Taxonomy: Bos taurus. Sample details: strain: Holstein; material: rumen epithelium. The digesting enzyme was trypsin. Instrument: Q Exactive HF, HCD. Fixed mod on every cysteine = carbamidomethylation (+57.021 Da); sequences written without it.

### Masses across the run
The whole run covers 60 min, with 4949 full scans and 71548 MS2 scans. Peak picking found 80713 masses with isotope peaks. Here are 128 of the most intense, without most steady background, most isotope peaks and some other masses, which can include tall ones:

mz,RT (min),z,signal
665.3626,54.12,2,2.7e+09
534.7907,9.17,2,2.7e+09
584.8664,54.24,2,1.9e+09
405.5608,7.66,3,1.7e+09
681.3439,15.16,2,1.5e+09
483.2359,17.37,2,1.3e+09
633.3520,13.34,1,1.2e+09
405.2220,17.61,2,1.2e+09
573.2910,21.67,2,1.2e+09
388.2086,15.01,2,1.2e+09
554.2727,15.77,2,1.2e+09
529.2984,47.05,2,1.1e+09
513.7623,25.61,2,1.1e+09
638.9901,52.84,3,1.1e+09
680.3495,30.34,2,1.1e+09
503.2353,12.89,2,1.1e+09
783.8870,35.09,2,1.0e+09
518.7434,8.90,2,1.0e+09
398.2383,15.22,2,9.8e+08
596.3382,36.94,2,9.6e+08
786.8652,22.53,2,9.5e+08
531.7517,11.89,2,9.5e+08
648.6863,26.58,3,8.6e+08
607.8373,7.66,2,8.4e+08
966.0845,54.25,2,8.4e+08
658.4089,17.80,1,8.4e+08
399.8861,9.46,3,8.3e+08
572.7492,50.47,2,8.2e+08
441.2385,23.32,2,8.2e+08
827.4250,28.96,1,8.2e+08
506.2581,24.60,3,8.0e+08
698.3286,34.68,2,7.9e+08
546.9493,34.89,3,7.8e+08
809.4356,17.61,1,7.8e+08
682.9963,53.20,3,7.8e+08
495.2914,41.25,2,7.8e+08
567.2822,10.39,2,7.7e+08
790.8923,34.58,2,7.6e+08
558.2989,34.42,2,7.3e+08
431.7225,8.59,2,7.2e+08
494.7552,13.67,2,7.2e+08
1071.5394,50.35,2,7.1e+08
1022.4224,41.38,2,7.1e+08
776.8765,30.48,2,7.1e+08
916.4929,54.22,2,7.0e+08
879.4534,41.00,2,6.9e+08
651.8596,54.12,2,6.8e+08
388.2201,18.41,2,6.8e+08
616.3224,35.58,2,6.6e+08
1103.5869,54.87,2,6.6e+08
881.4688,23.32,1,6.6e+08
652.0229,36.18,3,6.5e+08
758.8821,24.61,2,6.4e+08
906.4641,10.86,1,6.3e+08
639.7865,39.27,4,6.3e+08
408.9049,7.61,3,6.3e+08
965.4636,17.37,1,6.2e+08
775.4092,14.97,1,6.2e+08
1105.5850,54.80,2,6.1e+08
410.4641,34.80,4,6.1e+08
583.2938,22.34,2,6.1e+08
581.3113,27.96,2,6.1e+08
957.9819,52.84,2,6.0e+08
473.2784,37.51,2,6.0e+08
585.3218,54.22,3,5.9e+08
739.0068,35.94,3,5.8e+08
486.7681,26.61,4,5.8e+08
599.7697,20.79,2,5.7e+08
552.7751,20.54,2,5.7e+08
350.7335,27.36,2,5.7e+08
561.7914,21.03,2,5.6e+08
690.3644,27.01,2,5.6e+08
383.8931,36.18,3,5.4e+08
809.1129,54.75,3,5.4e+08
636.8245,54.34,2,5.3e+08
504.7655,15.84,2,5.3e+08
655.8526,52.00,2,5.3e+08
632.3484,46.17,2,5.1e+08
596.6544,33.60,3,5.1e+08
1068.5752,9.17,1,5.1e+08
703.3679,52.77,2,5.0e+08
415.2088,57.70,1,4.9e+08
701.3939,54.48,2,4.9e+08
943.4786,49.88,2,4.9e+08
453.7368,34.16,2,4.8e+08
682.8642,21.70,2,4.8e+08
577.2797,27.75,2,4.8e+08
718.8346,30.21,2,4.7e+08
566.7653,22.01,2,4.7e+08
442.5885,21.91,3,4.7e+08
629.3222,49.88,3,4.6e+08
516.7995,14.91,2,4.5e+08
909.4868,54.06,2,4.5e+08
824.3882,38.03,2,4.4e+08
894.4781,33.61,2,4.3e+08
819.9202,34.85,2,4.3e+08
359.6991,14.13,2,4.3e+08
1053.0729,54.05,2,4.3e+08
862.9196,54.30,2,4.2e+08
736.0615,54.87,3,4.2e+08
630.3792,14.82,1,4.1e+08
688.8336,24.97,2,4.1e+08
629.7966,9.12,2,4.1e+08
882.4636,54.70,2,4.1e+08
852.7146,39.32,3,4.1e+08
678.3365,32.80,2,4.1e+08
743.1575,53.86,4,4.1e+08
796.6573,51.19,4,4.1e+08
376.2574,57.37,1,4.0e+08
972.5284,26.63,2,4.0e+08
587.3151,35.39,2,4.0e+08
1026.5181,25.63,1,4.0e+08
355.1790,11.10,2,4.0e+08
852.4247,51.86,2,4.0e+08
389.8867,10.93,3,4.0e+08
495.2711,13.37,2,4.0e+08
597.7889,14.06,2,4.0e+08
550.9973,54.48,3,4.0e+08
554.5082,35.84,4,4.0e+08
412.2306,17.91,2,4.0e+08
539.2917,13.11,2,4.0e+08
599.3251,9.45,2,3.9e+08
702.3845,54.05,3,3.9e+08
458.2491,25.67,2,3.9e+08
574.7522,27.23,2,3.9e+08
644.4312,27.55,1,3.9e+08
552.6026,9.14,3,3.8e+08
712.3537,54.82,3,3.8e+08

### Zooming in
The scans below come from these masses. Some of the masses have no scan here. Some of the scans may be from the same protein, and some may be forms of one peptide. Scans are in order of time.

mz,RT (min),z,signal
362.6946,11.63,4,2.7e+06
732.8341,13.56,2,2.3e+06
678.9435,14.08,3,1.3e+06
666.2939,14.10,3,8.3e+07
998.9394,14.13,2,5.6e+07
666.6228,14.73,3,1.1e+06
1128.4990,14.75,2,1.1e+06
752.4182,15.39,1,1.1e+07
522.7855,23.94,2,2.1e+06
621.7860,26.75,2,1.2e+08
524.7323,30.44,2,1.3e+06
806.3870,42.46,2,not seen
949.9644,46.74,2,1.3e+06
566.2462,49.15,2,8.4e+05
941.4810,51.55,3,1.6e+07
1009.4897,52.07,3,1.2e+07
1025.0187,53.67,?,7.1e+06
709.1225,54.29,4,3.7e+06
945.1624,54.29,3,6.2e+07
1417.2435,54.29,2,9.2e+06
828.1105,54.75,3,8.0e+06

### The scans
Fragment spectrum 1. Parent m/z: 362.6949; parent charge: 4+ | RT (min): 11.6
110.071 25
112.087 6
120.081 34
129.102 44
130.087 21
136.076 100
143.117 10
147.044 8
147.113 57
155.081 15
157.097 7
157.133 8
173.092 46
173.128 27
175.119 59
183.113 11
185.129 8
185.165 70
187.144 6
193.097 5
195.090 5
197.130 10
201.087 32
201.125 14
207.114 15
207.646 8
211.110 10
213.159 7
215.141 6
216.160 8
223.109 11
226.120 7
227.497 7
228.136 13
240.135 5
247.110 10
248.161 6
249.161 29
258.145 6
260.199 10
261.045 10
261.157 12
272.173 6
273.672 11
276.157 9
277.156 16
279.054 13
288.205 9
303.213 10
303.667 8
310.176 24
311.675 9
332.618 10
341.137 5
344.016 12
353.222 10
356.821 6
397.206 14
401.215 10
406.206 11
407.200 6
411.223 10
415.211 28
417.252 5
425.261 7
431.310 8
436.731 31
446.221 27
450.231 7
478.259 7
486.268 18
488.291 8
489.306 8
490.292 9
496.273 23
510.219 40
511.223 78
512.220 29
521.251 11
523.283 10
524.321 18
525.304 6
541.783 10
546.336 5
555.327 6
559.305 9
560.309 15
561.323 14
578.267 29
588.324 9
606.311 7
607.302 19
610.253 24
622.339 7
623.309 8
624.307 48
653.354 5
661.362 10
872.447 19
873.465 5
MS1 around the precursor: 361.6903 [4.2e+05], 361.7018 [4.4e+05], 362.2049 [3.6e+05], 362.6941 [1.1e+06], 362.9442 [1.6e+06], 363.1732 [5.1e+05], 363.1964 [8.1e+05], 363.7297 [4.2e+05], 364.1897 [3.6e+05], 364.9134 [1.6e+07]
Suggested sequence: YLAEVAT[Dehydrated]GDDKKR (80%) / YLAEVATGD[Dehydrated]DKKR (10%)
The site of the modification is ambiguous.
Source protein: 14-3-3 protein sigma (SFN, Q0VC36)
What each peak is, taking the likeliest candidate: imm Y 136.076, y1 175.119, y8++ 436.731, a2 249.161, y8 872.447, y9++ 486.268, b2 277.156, y4++ 273.672, y10-H2O++ 541.783, y7++ 401.215, y2 303.213, y5 661.362, y3-NH3++ 207.646, y3++ 216.160, y3 431.310, imm R-NH3 112.087, y4 546.336, y6+++ 240.135

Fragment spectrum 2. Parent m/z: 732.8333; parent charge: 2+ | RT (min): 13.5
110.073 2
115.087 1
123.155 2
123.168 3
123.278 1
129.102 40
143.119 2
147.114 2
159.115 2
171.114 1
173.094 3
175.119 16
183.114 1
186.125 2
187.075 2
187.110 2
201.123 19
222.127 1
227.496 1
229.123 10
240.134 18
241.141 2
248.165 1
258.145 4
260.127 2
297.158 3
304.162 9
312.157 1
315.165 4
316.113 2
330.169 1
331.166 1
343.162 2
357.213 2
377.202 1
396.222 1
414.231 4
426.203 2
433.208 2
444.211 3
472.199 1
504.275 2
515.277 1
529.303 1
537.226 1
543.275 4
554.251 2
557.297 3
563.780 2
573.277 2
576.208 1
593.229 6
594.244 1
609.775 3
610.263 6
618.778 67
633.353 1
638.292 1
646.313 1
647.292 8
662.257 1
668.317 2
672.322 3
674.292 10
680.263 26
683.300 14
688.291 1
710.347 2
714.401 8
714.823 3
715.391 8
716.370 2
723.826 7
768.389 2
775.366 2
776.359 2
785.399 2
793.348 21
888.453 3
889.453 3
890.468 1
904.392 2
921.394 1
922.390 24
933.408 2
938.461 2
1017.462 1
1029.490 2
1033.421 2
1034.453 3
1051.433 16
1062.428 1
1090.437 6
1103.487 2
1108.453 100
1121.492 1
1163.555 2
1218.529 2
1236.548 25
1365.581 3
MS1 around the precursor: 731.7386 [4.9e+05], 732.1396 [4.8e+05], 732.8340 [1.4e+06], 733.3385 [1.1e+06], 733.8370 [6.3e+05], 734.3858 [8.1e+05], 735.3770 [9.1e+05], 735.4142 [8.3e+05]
Suggested sequence: VEKGEELSCEER (99%)
Source protein: 14-3-3 protein sigma (SFN, Q0VC36)
What each peak is: y9 1108.453, y10++ 618.778, y5 680.263, y10 1236.548, y7 922.390, y6 793.348, a2 201.123, int. EK-H2O 240.134, y8 1051.433, y1 175.119, y11++ 683.300, y11-H2O++ 674.292, y2 304.162, parent-H2O++ 723.826, y10-NH3++ 610.263, y4 593.229, y9-H2O 1090.437, int. EK 258.145, int. EKG 315.165, b5 543.275, b4 414.231, y11 1365.581, y10-H2O++ 609.775, b6 672.322, y3 433.208, b7 785.399, y10-H2O 1218.529, b3 357.213, y8-H2O 1033.421, int. KG 186.125, int. GEE 316.113, b4-H2O 396.222, y4-NH3 576.208, y5-H2O 662.257, a5 515.277

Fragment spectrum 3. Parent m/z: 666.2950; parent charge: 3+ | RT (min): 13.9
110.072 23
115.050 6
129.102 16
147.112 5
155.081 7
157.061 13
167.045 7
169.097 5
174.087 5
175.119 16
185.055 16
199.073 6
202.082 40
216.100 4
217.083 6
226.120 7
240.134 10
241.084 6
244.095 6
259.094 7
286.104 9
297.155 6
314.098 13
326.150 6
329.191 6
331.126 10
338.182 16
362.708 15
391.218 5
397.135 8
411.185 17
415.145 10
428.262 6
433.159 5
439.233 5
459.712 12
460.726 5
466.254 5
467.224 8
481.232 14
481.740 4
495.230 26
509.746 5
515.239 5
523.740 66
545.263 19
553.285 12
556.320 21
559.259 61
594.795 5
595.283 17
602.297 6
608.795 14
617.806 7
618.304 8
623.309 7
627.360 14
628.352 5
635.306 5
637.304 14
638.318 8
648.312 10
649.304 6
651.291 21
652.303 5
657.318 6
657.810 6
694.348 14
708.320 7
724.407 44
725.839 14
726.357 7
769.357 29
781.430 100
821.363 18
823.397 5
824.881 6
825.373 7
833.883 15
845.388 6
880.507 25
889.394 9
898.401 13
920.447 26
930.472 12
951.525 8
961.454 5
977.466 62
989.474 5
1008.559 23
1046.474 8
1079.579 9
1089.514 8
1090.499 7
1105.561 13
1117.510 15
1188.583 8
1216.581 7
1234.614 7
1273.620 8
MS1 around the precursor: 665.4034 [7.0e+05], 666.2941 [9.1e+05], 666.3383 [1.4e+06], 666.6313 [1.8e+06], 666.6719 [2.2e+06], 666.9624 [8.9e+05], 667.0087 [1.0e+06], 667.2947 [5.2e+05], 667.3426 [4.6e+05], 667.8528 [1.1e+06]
Suggested sequence: SNEESSEEKGPEVQEYR (99%)
Source protein: 14-3-3 protein sigma (SFN, Q0VC36)
What each peak is: y8 977.466, b2 202.082, y13++ 769.357, y7 920.447, y4 595.283, y1 175.119, b2-NH3 185.055, y2 338.182, y14++ 833.883, y10-H2O++ 608.795, y12++ 725.839, y5 694.348, b3-NH3 314.098, y9 1105.561, y15++ 898.401, y9++ 553.285, b3 331.126, y15-H2O++ 889.394, y3 467.224, y10++ isotope 618.304, y10 1234.614, y14-NH3++ 825.373, y10-H2O 1216.581, y10++ 617.806, y14-H2O++ 824.881, y6 823.397, a2 174.087, y7++ 460.726, int. EESS 433.159

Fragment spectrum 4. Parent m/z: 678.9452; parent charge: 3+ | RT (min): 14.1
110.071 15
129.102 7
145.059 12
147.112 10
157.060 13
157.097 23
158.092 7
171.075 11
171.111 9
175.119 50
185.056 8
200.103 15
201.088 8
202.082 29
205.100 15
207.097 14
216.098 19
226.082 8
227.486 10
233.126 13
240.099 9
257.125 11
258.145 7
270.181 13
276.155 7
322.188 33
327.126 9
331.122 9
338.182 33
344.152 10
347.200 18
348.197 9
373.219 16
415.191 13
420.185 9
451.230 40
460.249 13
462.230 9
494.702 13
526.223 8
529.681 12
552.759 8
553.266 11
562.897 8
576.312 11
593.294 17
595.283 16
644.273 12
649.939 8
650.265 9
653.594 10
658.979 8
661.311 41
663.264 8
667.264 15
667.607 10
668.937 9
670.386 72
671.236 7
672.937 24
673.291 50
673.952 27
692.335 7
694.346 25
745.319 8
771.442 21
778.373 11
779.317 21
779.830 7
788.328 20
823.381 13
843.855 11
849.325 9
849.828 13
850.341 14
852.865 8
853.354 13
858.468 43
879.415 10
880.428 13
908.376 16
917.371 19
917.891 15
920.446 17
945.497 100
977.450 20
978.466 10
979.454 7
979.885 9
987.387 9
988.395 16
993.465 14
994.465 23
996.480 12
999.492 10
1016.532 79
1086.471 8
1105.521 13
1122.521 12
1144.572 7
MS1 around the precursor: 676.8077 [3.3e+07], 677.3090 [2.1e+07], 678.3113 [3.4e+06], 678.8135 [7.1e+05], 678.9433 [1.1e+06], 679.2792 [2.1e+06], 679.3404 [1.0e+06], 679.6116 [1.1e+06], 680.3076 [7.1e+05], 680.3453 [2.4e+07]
Relative to scan 3, this peptide measures about 37.95 Da heavier. Shared peaks include scan 3's b3, y1, y2, y4, y5, y6, y7 and y8. Shifted by that mass, divided by the ion's charge: that scan's y13++ to 788.328, y14++ to 852.865, y15++ to 917.371.
Suggested sequence: SNEESSEEKGPEVQEYR plus a calcium ion in place of two protons (+37.947 Da), site not determined (90%)
Source protein: 14-3-3 protein sigma (SFN, Q0VC36)
What each peak is: y1 175.119, y2 338.182, b2 202.082, y5 694.346, parent-H2O+++ 672.937, y13-H2O++ 779.317, y8 977.450, y13++ 788.328, y15++ 917.371, y7 920.446, y4 595.283, y15-H2O++ 908.376, y6 823.381, b15++ isotope 849.828, b9++ 529.681, y14-H2O++ 843.855, b3 331.122, b15++ 849.325, y14++ 852.865, b2-NH3 185.056, y13-NH3++ 779.830, b12++ 671.236, y1-NH3 158.092

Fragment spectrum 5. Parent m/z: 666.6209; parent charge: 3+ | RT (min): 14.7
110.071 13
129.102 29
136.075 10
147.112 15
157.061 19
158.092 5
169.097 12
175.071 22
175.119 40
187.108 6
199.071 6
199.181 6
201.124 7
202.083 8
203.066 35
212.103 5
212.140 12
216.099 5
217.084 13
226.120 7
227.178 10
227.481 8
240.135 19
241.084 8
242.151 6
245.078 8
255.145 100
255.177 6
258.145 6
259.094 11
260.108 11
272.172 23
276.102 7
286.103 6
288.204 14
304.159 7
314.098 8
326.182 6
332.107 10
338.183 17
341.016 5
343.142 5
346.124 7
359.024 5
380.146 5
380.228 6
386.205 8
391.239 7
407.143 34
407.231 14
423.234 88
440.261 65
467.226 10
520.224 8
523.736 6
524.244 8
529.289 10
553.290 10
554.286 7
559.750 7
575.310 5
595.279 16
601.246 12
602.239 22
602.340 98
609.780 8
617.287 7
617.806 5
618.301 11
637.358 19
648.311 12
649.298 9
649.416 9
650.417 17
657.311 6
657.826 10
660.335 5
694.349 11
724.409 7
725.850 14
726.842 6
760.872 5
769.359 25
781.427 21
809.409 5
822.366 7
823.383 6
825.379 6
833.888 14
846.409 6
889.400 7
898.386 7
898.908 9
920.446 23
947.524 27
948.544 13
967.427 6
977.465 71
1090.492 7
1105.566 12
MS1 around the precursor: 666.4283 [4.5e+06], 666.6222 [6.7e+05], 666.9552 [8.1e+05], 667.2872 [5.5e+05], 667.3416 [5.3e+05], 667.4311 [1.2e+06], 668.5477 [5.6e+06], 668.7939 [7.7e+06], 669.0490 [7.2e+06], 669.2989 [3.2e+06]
Against scan 3, this peptide measures about 0.98 Da heavier. Shared peaks include that scan's y8, y9, y9++, y10++, y12++, y13++, y14++ and y15++. Moved by the same mass: that scan's b2 to 203.066, b3 to 332.107.
Suggested sequence: SN[Deamidated]EESSEEKGPEVQEYR (98%)
Source protein: 14-3-3 protein sigma (SFN, Q0VC36)
What each peak is: y8 977.465, y1 175.119, b2 203.066, y13++ 769.359, y7 920.446, a2 175.071, y2 338.183, y4 595.279, y12++ 725.850, y14++ 833.888, y9 1105.566, y5 694.349, b3 332.107, y9++ 553.290, y3 467.226, imm Y 136.075, b3-H2O 314.098, y15++ 898.386, y15-H2O++ 889.400, int. EES 346.124, y14-NH3++ 825.379, y6 823.383, y1-NH3 158.092, y10++ 617.806

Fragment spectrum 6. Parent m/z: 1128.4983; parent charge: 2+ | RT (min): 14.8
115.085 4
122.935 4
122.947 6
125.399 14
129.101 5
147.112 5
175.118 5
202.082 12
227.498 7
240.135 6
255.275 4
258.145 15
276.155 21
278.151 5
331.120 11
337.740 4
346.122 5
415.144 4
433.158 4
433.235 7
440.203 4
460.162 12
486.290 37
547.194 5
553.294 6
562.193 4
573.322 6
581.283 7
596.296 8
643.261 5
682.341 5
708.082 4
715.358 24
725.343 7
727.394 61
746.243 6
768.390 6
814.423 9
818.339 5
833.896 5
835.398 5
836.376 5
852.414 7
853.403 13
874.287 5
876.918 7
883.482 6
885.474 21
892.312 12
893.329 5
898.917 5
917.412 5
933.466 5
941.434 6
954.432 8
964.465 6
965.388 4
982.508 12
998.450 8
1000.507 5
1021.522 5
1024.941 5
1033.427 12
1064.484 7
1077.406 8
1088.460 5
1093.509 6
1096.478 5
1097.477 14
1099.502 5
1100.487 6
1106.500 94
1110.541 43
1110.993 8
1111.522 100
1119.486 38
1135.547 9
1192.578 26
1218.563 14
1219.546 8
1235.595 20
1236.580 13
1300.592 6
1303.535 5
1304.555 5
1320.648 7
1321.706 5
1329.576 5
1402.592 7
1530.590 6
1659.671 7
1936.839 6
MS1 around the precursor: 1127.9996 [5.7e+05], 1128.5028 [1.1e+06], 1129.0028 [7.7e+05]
Suggested sequence: SNEESSEEKGPEVQ[Deamidated]EYREK isolated at M+1 (90%)
Source protein: 14-3-3 protein sigma (SFN, Q0VC36)
What each peak is: parent-NH3++ 1119.486, y2 276.155, y10 1235.595, y2-H2O 258.145, y10-NH3 1218.563, y6 853.403, b2 202.082, b8 892.312, b4 460.162, b3 331.120, y16-NH3++ 954.432, b13 1402.592, y9-NH3++ 581.283, y8-NH3 1064.484, b7-NH3 746.243, int. EES 346.122, b12 1303.535, y6-NH3 836.376, y6-H2O 835.398, b5 547.194, b12-H2O++ 643.261, y11++ 682.341, y1-H2O 129.101, y1 147.112

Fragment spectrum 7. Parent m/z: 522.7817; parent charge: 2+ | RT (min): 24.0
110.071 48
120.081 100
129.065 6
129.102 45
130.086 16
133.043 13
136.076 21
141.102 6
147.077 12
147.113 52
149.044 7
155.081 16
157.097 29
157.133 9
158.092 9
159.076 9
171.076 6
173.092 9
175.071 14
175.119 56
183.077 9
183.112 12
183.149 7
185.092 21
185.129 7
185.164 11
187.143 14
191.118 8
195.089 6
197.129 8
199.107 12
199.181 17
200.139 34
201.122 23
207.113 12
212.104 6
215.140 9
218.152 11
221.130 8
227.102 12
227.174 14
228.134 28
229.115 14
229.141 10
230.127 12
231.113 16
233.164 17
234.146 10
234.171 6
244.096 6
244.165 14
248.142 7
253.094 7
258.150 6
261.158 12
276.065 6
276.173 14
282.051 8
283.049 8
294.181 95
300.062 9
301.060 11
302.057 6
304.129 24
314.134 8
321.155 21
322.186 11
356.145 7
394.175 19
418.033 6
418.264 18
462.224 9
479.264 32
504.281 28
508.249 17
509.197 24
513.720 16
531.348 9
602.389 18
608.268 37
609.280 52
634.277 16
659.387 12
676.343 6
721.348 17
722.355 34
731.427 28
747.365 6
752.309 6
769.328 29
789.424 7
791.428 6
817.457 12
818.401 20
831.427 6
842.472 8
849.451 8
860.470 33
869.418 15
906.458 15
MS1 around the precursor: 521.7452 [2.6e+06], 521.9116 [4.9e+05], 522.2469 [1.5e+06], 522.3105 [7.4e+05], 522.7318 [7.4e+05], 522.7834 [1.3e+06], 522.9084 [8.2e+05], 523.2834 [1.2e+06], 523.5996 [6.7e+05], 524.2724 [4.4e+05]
Suggested sequence: SPEEAISLAK (99%)
Source protein: 14-3-3 protein sigma (SFN, Q0VC36)
What each peak is: b6-H2O 609.280, y1 147.113, y1-H2O 129.102, y2-H2O 200.139, y8 860.470, y9++ 479.264, a2 157.097, y7 731.427, y2-NH3 201.122, b2 185.092, y4 418.264, y6 602.389, y1-NH3 130.086, y2 218.152, y5 531.348, b3 314.134, int. PEE 356.145

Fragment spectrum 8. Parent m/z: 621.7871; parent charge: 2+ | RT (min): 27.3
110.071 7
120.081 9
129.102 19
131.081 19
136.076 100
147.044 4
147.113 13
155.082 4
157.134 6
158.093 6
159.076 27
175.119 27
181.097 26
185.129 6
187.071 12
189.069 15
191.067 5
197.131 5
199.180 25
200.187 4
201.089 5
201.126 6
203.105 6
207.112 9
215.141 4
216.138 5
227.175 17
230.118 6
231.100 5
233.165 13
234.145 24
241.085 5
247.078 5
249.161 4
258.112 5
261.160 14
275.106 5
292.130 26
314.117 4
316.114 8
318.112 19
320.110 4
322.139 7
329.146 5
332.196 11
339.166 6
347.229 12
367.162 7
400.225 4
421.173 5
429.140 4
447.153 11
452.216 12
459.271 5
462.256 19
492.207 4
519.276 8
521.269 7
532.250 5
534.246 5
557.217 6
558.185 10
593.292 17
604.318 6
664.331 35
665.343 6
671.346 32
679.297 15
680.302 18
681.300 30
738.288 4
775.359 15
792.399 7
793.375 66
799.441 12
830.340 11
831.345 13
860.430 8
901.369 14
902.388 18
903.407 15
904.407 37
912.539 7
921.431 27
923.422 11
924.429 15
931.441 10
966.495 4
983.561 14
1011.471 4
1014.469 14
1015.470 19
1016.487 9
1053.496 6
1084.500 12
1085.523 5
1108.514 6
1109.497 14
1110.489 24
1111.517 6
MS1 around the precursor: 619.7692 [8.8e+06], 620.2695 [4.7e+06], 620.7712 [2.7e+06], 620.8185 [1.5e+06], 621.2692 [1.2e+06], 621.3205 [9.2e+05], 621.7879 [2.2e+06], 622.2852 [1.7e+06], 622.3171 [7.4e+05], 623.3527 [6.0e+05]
Suggested sequence: SAYQEAMDISK (99%)
Source protein: 14-3-3 protein sigma (SFN, Q0VC36)
What each peak is: imm Y 136.076, y7 793.375, y8-NH3 904.407, y6 664.331, b2 159.076, y8 921.431, y2 234.145, int. AMD 318.112, y4 462.256, a2 131.081, y1-H2O 129.102, y5 593.292, y7-H2O 775.359, y1 147.113, y9 1084.500, y3 347.229, y8-H2O++ 452.216, int. EAMD 447.153, b3 322.139, int. YQE 421.173, int. QEA 329.146, int. AYQE 492.207

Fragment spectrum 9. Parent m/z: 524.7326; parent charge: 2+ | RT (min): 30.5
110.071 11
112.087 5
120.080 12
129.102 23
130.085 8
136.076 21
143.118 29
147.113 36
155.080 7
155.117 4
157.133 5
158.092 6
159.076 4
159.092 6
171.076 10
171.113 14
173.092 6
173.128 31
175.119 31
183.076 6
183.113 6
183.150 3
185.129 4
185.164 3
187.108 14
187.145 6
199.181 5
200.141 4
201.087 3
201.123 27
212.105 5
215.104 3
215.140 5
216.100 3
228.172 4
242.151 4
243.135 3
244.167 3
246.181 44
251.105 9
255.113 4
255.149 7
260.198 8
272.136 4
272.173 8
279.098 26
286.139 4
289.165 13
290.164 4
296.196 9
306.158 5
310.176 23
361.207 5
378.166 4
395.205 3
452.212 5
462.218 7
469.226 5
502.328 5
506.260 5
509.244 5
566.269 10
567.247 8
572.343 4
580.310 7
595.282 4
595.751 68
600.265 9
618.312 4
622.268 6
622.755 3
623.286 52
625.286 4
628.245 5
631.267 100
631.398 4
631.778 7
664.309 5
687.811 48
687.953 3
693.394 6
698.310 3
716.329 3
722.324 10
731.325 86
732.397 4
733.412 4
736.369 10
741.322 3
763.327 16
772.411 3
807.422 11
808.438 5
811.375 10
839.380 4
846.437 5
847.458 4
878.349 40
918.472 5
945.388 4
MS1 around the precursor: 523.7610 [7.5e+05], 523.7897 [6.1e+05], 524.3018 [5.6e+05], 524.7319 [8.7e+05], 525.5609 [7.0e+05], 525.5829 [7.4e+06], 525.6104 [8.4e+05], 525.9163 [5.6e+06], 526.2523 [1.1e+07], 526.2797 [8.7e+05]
Suggested sequence: AVDYMYMR (99%)
Source protein: Prostaglandin reductase-3 (PTGR3, Q24K16)
What each peak is: y6 878.349, y1 175.119, a2 143.118, imm Y 136.076, y5 763.327, b2 171.113, y4 600.265, y1-NH3 158.092, y3 469.226, y2 306.158, imm R-NH3 112.087, b3 286.139

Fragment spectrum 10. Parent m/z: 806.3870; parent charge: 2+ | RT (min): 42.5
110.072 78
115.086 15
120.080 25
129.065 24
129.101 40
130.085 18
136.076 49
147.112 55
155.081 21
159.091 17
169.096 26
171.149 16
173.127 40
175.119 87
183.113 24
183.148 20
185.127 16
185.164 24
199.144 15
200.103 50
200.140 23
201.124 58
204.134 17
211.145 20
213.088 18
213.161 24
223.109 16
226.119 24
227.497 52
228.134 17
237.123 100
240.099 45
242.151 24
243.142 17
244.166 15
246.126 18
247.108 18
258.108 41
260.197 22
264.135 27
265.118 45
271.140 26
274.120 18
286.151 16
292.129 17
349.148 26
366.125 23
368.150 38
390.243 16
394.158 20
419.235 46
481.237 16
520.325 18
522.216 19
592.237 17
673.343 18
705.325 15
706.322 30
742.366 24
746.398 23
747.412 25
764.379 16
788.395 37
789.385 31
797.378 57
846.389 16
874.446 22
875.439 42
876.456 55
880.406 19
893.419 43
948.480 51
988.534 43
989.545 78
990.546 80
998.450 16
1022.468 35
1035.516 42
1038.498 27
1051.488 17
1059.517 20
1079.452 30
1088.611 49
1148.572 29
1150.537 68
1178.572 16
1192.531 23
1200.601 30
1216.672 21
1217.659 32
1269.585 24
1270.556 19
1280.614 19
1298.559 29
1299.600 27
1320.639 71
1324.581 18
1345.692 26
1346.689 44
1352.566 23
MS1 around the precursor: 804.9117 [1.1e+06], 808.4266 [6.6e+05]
Suggested sequence: QYGLGAEEEDVFVR (99%)
Source protein: Peroxisomal biogenesis factor 11 gamma (PEX11G, F1MTQ5)
What each peak is: y1 175.119, y12 1320.639, y10 1150.537, parent-H2O++ 797.378, imm Y 136.076, int. GAE-H2O 240.099, y7 893.419, y7-H2O 875.439, int. GAE 258.108, y8 1022.468, a2 264.135, b3 349.148, imm F 120.080, y13++ 742.366, int. LGA 242.151, y6-H2O 746.398, y4 520.325, b2-H2O 274.120, int. GLG 228.134, b2 292.129, y6 764.379

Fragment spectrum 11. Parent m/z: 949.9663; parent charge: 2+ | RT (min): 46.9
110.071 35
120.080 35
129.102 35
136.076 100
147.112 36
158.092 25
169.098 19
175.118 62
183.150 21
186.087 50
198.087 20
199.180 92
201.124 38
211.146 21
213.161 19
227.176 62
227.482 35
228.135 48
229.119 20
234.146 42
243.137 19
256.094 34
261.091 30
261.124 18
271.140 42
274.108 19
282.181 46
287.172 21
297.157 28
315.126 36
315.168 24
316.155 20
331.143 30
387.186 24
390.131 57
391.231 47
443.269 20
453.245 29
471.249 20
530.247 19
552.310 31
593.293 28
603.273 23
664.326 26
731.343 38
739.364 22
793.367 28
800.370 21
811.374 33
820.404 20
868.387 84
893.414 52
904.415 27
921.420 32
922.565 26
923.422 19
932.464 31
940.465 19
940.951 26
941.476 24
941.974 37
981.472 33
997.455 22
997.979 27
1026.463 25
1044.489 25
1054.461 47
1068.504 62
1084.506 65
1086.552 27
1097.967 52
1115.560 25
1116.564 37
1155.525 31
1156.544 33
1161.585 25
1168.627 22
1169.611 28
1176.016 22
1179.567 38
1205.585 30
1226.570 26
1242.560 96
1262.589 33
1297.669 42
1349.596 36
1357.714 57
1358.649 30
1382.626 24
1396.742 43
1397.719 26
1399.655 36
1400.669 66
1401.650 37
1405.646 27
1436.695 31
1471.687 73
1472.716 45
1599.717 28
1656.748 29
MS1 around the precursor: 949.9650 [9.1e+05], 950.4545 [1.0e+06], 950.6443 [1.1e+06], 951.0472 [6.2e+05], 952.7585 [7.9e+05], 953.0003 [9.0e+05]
Suggested sequence: IIDSARSAYQEAMDISK isolated at M+1 (95%)
Source protein: 14-3-3 protein sigma (SFN, Q0VC36)
What each peak is: imm Y 136.076, y11 1242.560, a2 199.180, y9 1084.506, b2 227.176, y2 234.146, y1 147.112, y1-H2O 129.102, y8 921.420, b13 1436.695, y10 1155.525, y7 793.367, y5 593.293, y8-NH3 904.415, parent-NH3++ 940.951, y6 664.326, int. IDSA 387.186, parent-H2O++ 940.465

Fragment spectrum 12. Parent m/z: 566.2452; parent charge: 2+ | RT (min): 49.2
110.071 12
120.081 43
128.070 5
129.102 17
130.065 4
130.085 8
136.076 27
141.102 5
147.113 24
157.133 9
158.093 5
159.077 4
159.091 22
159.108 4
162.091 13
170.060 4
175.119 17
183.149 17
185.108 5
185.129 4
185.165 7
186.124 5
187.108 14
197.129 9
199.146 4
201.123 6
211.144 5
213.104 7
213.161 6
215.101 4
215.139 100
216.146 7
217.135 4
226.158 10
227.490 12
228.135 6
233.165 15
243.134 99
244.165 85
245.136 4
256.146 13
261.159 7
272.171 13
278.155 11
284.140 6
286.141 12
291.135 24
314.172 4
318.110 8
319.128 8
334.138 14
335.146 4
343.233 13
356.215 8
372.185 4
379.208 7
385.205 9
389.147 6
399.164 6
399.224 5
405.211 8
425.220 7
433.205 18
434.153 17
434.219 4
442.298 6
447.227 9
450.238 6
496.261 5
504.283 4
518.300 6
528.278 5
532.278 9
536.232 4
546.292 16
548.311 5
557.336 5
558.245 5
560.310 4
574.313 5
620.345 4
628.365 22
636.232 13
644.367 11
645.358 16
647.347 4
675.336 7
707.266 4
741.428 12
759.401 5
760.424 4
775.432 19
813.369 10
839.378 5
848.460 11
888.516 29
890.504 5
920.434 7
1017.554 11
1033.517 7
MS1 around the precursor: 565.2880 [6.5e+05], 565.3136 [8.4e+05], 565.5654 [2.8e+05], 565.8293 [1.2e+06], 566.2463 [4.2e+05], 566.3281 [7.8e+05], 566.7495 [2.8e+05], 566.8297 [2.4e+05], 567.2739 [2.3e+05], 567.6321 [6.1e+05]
Suggested sequence: [Delta:H(2)C(2)]-YEDMAAFMK (75%)
Source protein: 14-3-3 protein sigma (SFN, Q0VC36), if the peptide is right
What each peak is: imm F 120.081, imm Y 136.076, y1 147.113, a2 291.135, y1-H2O 129.102, b3 434.153, b5 636.232, a1 162.091, y2 278.155, y7 813.369, b2 319.128, y1-NH3 130.085, y3 425.220, y4 496.261, b6 707.266

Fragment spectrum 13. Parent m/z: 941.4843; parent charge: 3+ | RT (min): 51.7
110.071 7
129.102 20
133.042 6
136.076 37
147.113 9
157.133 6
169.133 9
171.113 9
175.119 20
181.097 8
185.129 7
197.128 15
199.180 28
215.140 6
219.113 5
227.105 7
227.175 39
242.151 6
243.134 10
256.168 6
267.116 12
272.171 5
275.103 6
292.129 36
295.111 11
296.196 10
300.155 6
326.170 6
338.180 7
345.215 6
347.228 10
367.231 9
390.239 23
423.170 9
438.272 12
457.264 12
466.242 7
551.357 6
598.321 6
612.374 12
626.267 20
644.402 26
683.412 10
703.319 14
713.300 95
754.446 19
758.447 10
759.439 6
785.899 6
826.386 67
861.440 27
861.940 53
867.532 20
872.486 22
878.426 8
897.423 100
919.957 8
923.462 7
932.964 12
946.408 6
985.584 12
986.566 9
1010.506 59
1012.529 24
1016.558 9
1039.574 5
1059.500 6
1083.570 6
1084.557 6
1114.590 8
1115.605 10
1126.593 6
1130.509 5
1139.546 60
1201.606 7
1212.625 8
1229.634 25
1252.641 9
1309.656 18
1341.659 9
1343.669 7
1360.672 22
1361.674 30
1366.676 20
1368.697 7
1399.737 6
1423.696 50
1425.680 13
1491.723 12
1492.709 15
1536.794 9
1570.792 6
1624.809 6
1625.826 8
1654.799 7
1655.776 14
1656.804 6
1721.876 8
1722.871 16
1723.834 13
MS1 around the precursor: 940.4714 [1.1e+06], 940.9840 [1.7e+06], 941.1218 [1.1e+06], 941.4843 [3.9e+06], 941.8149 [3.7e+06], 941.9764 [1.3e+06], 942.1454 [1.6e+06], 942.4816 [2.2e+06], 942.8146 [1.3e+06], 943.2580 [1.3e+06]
Suggested sequence: STKPVVAAIN[Deamidated]GSCLGGGLELAISCQYR (95%)
Source protein: Trifunctional enzyme subunit alpha, mitochondrial (HADHA, Q3SZ00)
What each peak is: y7 897.423, y5 713.300, y6 826.386, y9 1139.546, y8 1010.506, y13 1423.696, imm Y 136.076, int. QY 292.129, y1 175.119, y4 626.267, y12 1366.676, b9 867.532, b8 754.446, y11 1309.656, int. PV 197.128, b6 612.374, int. PVVAA 438.272, int. LE 243.134, int. PVV 296.196, b7 683.412, int. VA 171.113, int. PV-CO 169.133, y10 1252.641, y14 1536.794, int. PVVA 367.231, y3 466.242, int. AI 185.129, y2 338.180, b17 1570.792, int. LE-CO 215.140, imm C(cam) 133.042, int. PVVAAI 551.357, b17++ 785.899, int. AI-CO 157.133, b3-NH3 300.155, b14 1399.737, b12 1126.593, int. VAA 242.151, b11 1039.574

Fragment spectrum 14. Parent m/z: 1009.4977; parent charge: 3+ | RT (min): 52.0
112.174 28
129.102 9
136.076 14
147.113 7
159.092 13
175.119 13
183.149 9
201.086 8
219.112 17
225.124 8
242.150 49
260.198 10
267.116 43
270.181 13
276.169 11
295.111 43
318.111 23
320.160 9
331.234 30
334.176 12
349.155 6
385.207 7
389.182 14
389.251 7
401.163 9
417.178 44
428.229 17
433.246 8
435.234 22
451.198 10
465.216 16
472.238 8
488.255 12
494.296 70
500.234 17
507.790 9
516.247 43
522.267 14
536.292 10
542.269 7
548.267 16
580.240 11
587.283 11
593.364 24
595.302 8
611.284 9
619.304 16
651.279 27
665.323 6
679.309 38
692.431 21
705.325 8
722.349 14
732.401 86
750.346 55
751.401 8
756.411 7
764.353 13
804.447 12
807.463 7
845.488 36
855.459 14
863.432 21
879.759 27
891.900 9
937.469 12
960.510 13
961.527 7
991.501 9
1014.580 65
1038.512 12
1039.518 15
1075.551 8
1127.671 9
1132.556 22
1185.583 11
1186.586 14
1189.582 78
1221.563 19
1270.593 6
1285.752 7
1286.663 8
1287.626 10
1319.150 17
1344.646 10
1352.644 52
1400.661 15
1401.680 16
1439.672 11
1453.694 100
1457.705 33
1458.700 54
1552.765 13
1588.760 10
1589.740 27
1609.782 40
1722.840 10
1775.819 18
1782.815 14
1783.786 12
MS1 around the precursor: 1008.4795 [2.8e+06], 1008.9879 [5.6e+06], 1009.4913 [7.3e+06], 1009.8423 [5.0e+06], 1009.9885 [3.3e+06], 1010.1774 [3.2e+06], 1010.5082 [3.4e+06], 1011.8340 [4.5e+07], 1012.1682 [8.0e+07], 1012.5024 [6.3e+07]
Suggested sequence: EAEAVIPDHCVFASNTSALPIGEIATVSK (90%)
Source protein: Trifunctional enzyme subunit alpha, mitochondrial (HADHA, Q3SZ00)
What each peak is: y10 1014.580, b11 1221.563, b5 500.234, y8 804.447, b13 1439.672, b11++ 611.284, y1-H2O 129.102, y11 1127.671, y10++ 507.790, b4 401.163, b6-H2O 595.302, a5 472.238, b2 201.086, y1 147.113, y13 1285.752
Likely also present: YMIGVTYGGDDIPLSPYR/2 at m/z 1008.99, with y1 175.119, b2 295.111, y3 435.234, b4 465.216, y4 522.267, y6 732.401, y7 845.488, y8 960.510, y11 1189.582, y12 1352.644, y13 1453.694, y14 1552.765, y15 1609.782

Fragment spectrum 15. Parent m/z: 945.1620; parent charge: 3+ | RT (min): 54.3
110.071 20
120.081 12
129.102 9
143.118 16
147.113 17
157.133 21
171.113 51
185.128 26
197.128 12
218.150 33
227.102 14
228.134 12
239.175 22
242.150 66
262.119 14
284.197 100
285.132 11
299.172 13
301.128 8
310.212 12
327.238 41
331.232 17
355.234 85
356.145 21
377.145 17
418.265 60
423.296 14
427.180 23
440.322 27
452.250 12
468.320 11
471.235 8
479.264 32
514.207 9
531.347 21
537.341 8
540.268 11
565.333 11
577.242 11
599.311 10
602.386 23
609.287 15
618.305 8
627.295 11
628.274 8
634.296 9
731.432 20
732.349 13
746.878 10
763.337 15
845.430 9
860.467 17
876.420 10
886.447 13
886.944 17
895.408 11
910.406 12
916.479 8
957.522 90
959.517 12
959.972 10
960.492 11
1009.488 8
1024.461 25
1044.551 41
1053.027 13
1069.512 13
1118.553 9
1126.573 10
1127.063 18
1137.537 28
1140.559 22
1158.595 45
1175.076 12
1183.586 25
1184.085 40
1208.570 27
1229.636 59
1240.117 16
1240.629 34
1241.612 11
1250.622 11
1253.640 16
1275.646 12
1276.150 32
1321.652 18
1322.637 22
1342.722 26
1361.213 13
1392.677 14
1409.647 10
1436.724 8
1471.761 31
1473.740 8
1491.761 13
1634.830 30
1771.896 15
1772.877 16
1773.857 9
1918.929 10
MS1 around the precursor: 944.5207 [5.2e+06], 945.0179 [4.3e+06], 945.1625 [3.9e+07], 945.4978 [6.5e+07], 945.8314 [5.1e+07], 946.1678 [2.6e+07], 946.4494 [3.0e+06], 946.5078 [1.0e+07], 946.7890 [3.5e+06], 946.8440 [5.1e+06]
Against scan 7, the neutral mass is about 1788.92 Da heavier. The peaks in common include scan 7's y1, y2, y4, y5, y6, y7, y8 and y9++.
Suggested sequence: LGLALNFSVFHYEIANSPEEAISLAK (99%)
Source protein: 14-3-3 protein sigma (SFN, Q0VC36)
What each peak is: b3 284.197, y9 957.522, b4 355.234, int. GLA 242.150, y4 418.265, y12 1229.636, b2 171.113, y11 1158.595, y10 1044.551, a4 327.238, y21++ isotope 1184.085, y22++ isotope 1240.629, y2 218.150, y9++ 479.264, y23++ isotope 1276.150, y14 1471.761, y15 1634.830, a5 440.322, y13 1342.722, int. LA 185.128, y21++ 1183.586, y6 602.386, int. PEEA 427.180, int. LA-CO 157.133, y5 531.347, int. PEE 356.145, imm H 110.071, y7 731.432, b16-NH3++ 886.944, y8 860.467, y1 147.113, y3 331.232, a2 143.118, b16-NH3 1772.877, y22++ 1240.117, y16 1771.896, int. PE 227.102, int. NF 262.119, y16++ 886.447, b13 1491.761, int. ALN 299.172, y19++ 1053.027, y23++ 1275.646, imm F 120.081, int. LN 228.134, y21-NH3++ 1175.076, b6-NH3 565.333, int. PEEAIS 627.295, b5 468.320, int. FH 285.132, int. PEEAI 540.268, int. FHYE 577.242, y20++ 1126.573, y17++ 959.972, y17 1918.929, y1-H2O 129.102, b13-H2O 1473.740, int. SVFH 471.235, int. HY 301.128

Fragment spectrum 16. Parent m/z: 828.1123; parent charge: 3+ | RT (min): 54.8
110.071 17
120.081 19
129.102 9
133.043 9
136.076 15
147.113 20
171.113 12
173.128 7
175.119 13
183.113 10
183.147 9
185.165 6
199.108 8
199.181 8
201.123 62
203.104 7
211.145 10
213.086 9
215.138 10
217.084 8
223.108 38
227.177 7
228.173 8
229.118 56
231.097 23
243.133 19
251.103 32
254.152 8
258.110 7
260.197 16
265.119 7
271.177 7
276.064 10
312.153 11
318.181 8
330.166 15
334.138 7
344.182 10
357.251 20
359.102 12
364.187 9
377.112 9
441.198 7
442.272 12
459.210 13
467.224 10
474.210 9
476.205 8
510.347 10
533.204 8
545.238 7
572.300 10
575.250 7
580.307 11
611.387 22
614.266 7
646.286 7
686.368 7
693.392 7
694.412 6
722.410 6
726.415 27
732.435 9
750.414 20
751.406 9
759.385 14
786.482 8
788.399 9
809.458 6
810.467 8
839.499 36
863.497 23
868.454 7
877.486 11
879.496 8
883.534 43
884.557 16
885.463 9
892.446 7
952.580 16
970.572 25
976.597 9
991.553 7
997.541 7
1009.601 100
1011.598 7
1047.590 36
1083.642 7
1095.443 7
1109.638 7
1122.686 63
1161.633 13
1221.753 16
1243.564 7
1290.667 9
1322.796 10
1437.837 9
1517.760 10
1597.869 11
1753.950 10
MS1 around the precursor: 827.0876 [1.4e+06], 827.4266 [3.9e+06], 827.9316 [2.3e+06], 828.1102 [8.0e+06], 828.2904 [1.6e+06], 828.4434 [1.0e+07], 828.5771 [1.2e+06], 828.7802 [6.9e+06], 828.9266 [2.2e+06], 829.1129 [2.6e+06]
Suggested sequence: VETELRGVCDTVLGLLDTHLIK isolated at M+1 (99%)
Source protein: 14-3-3 protein sigma (SFN, Q0VC36)
What each peak is: y9 1009.601, y10 1122.686, a2 201.123, b2 229.118, y7 839.499, y6 726.415, y5 611.387, y1 147.113, imm H 110.071, y11 1221.753, y2 260.197, y8 952.580, b3 330.166, b4 459.210, int. CDT-H2O 359.102, b3-H2O 312.153, y14 1597.869, y16++ 877.486, y12 1322.796, b5 572.300, int. LDTH 467.224, int. TEL 344.182, y4 510.347, y16 1753.950, y1-H2O 129.102, imm C(cam) 133.043, int. CDT 377.112, y13 1437.837, b4-H2O 441.198, b11-NH3 1243.564

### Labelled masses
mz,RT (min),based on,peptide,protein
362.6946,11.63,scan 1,YLAEVAT[Dehydrated]GDDKKR (site uncertain),SFN
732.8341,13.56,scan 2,VEKGEELSCEER,SFN
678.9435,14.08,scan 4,SNEESSEEKGPEVQEYR with a calcium ion in place of two protons (+37.947 Da); the site is not settled,SFN
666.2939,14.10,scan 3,SNEESSEEKGPEVQEYR,SFN
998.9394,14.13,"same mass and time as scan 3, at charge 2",SNEESSEEKGPEVQEYR,SFN
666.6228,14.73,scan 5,SN[Deamidated]EESSEEKGPEVQEYR,SFN
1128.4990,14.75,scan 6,SNEESSEEKGPEVQ[Deamidated]EYREK isolated at M+1,SFN
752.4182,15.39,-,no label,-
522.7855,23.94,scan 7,SPEEAISLAK,SFN
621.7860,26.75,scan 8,SAYQEAMDISK,SFN
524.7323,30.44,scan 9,AVDYMYMR,PTGR3
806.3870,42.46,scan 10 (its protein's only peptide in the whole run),QYGLGAEEEDVFVR,PEX11G (rests on one peptide)
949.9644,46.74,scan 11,IIDSARSAYQEAMDISK isolated at M+1,SFN
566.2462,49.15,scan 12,[Delta:H(2)C(2)]-YEDMAAFMK (uncertain),"SFN, if the peptide is right"
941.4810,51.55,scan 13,STKPVVAAIN[Deamidated]GSCLGGGLELAISCQYR,HADHA
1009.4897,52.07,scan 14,EAEAVIPDHCVFASNTSALPIGEIATVSK,HADHA
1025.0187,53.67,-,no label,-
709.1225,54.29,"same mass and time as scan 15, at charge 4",LGLALNFSVFHYEIANSPEEAISLAK,SFN
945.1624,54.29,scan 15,LGLALNFSVFHYEIANSPEEAISLAK,SFN
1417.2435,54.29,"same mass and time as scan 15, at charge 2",LGLALNFSVFHYEIANSPEEAISLAK,SFN
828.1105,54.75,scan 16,VETELRGVCDTVLGLLDTHLIK isolated at M+1,SFN

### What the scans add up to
- Scans 1, 2, 3, 4, 5, 6, 7, 8, 11, 15 and 16: 9 peptides of 14-3-3 protein sigma (SFN, Q0VC36). These scans cover residues 30-41, 69-109, 130-159 and 170-195 of its 248 residues. Scan 12 may belong here too.
- Scans 13 and 14: 2 peptides of Trifunctional enzyme subunit alpha, mitochondrial (HADHA, Q3SZ00). These scans cover residues 133-159 and 461-489 of its 763 residues.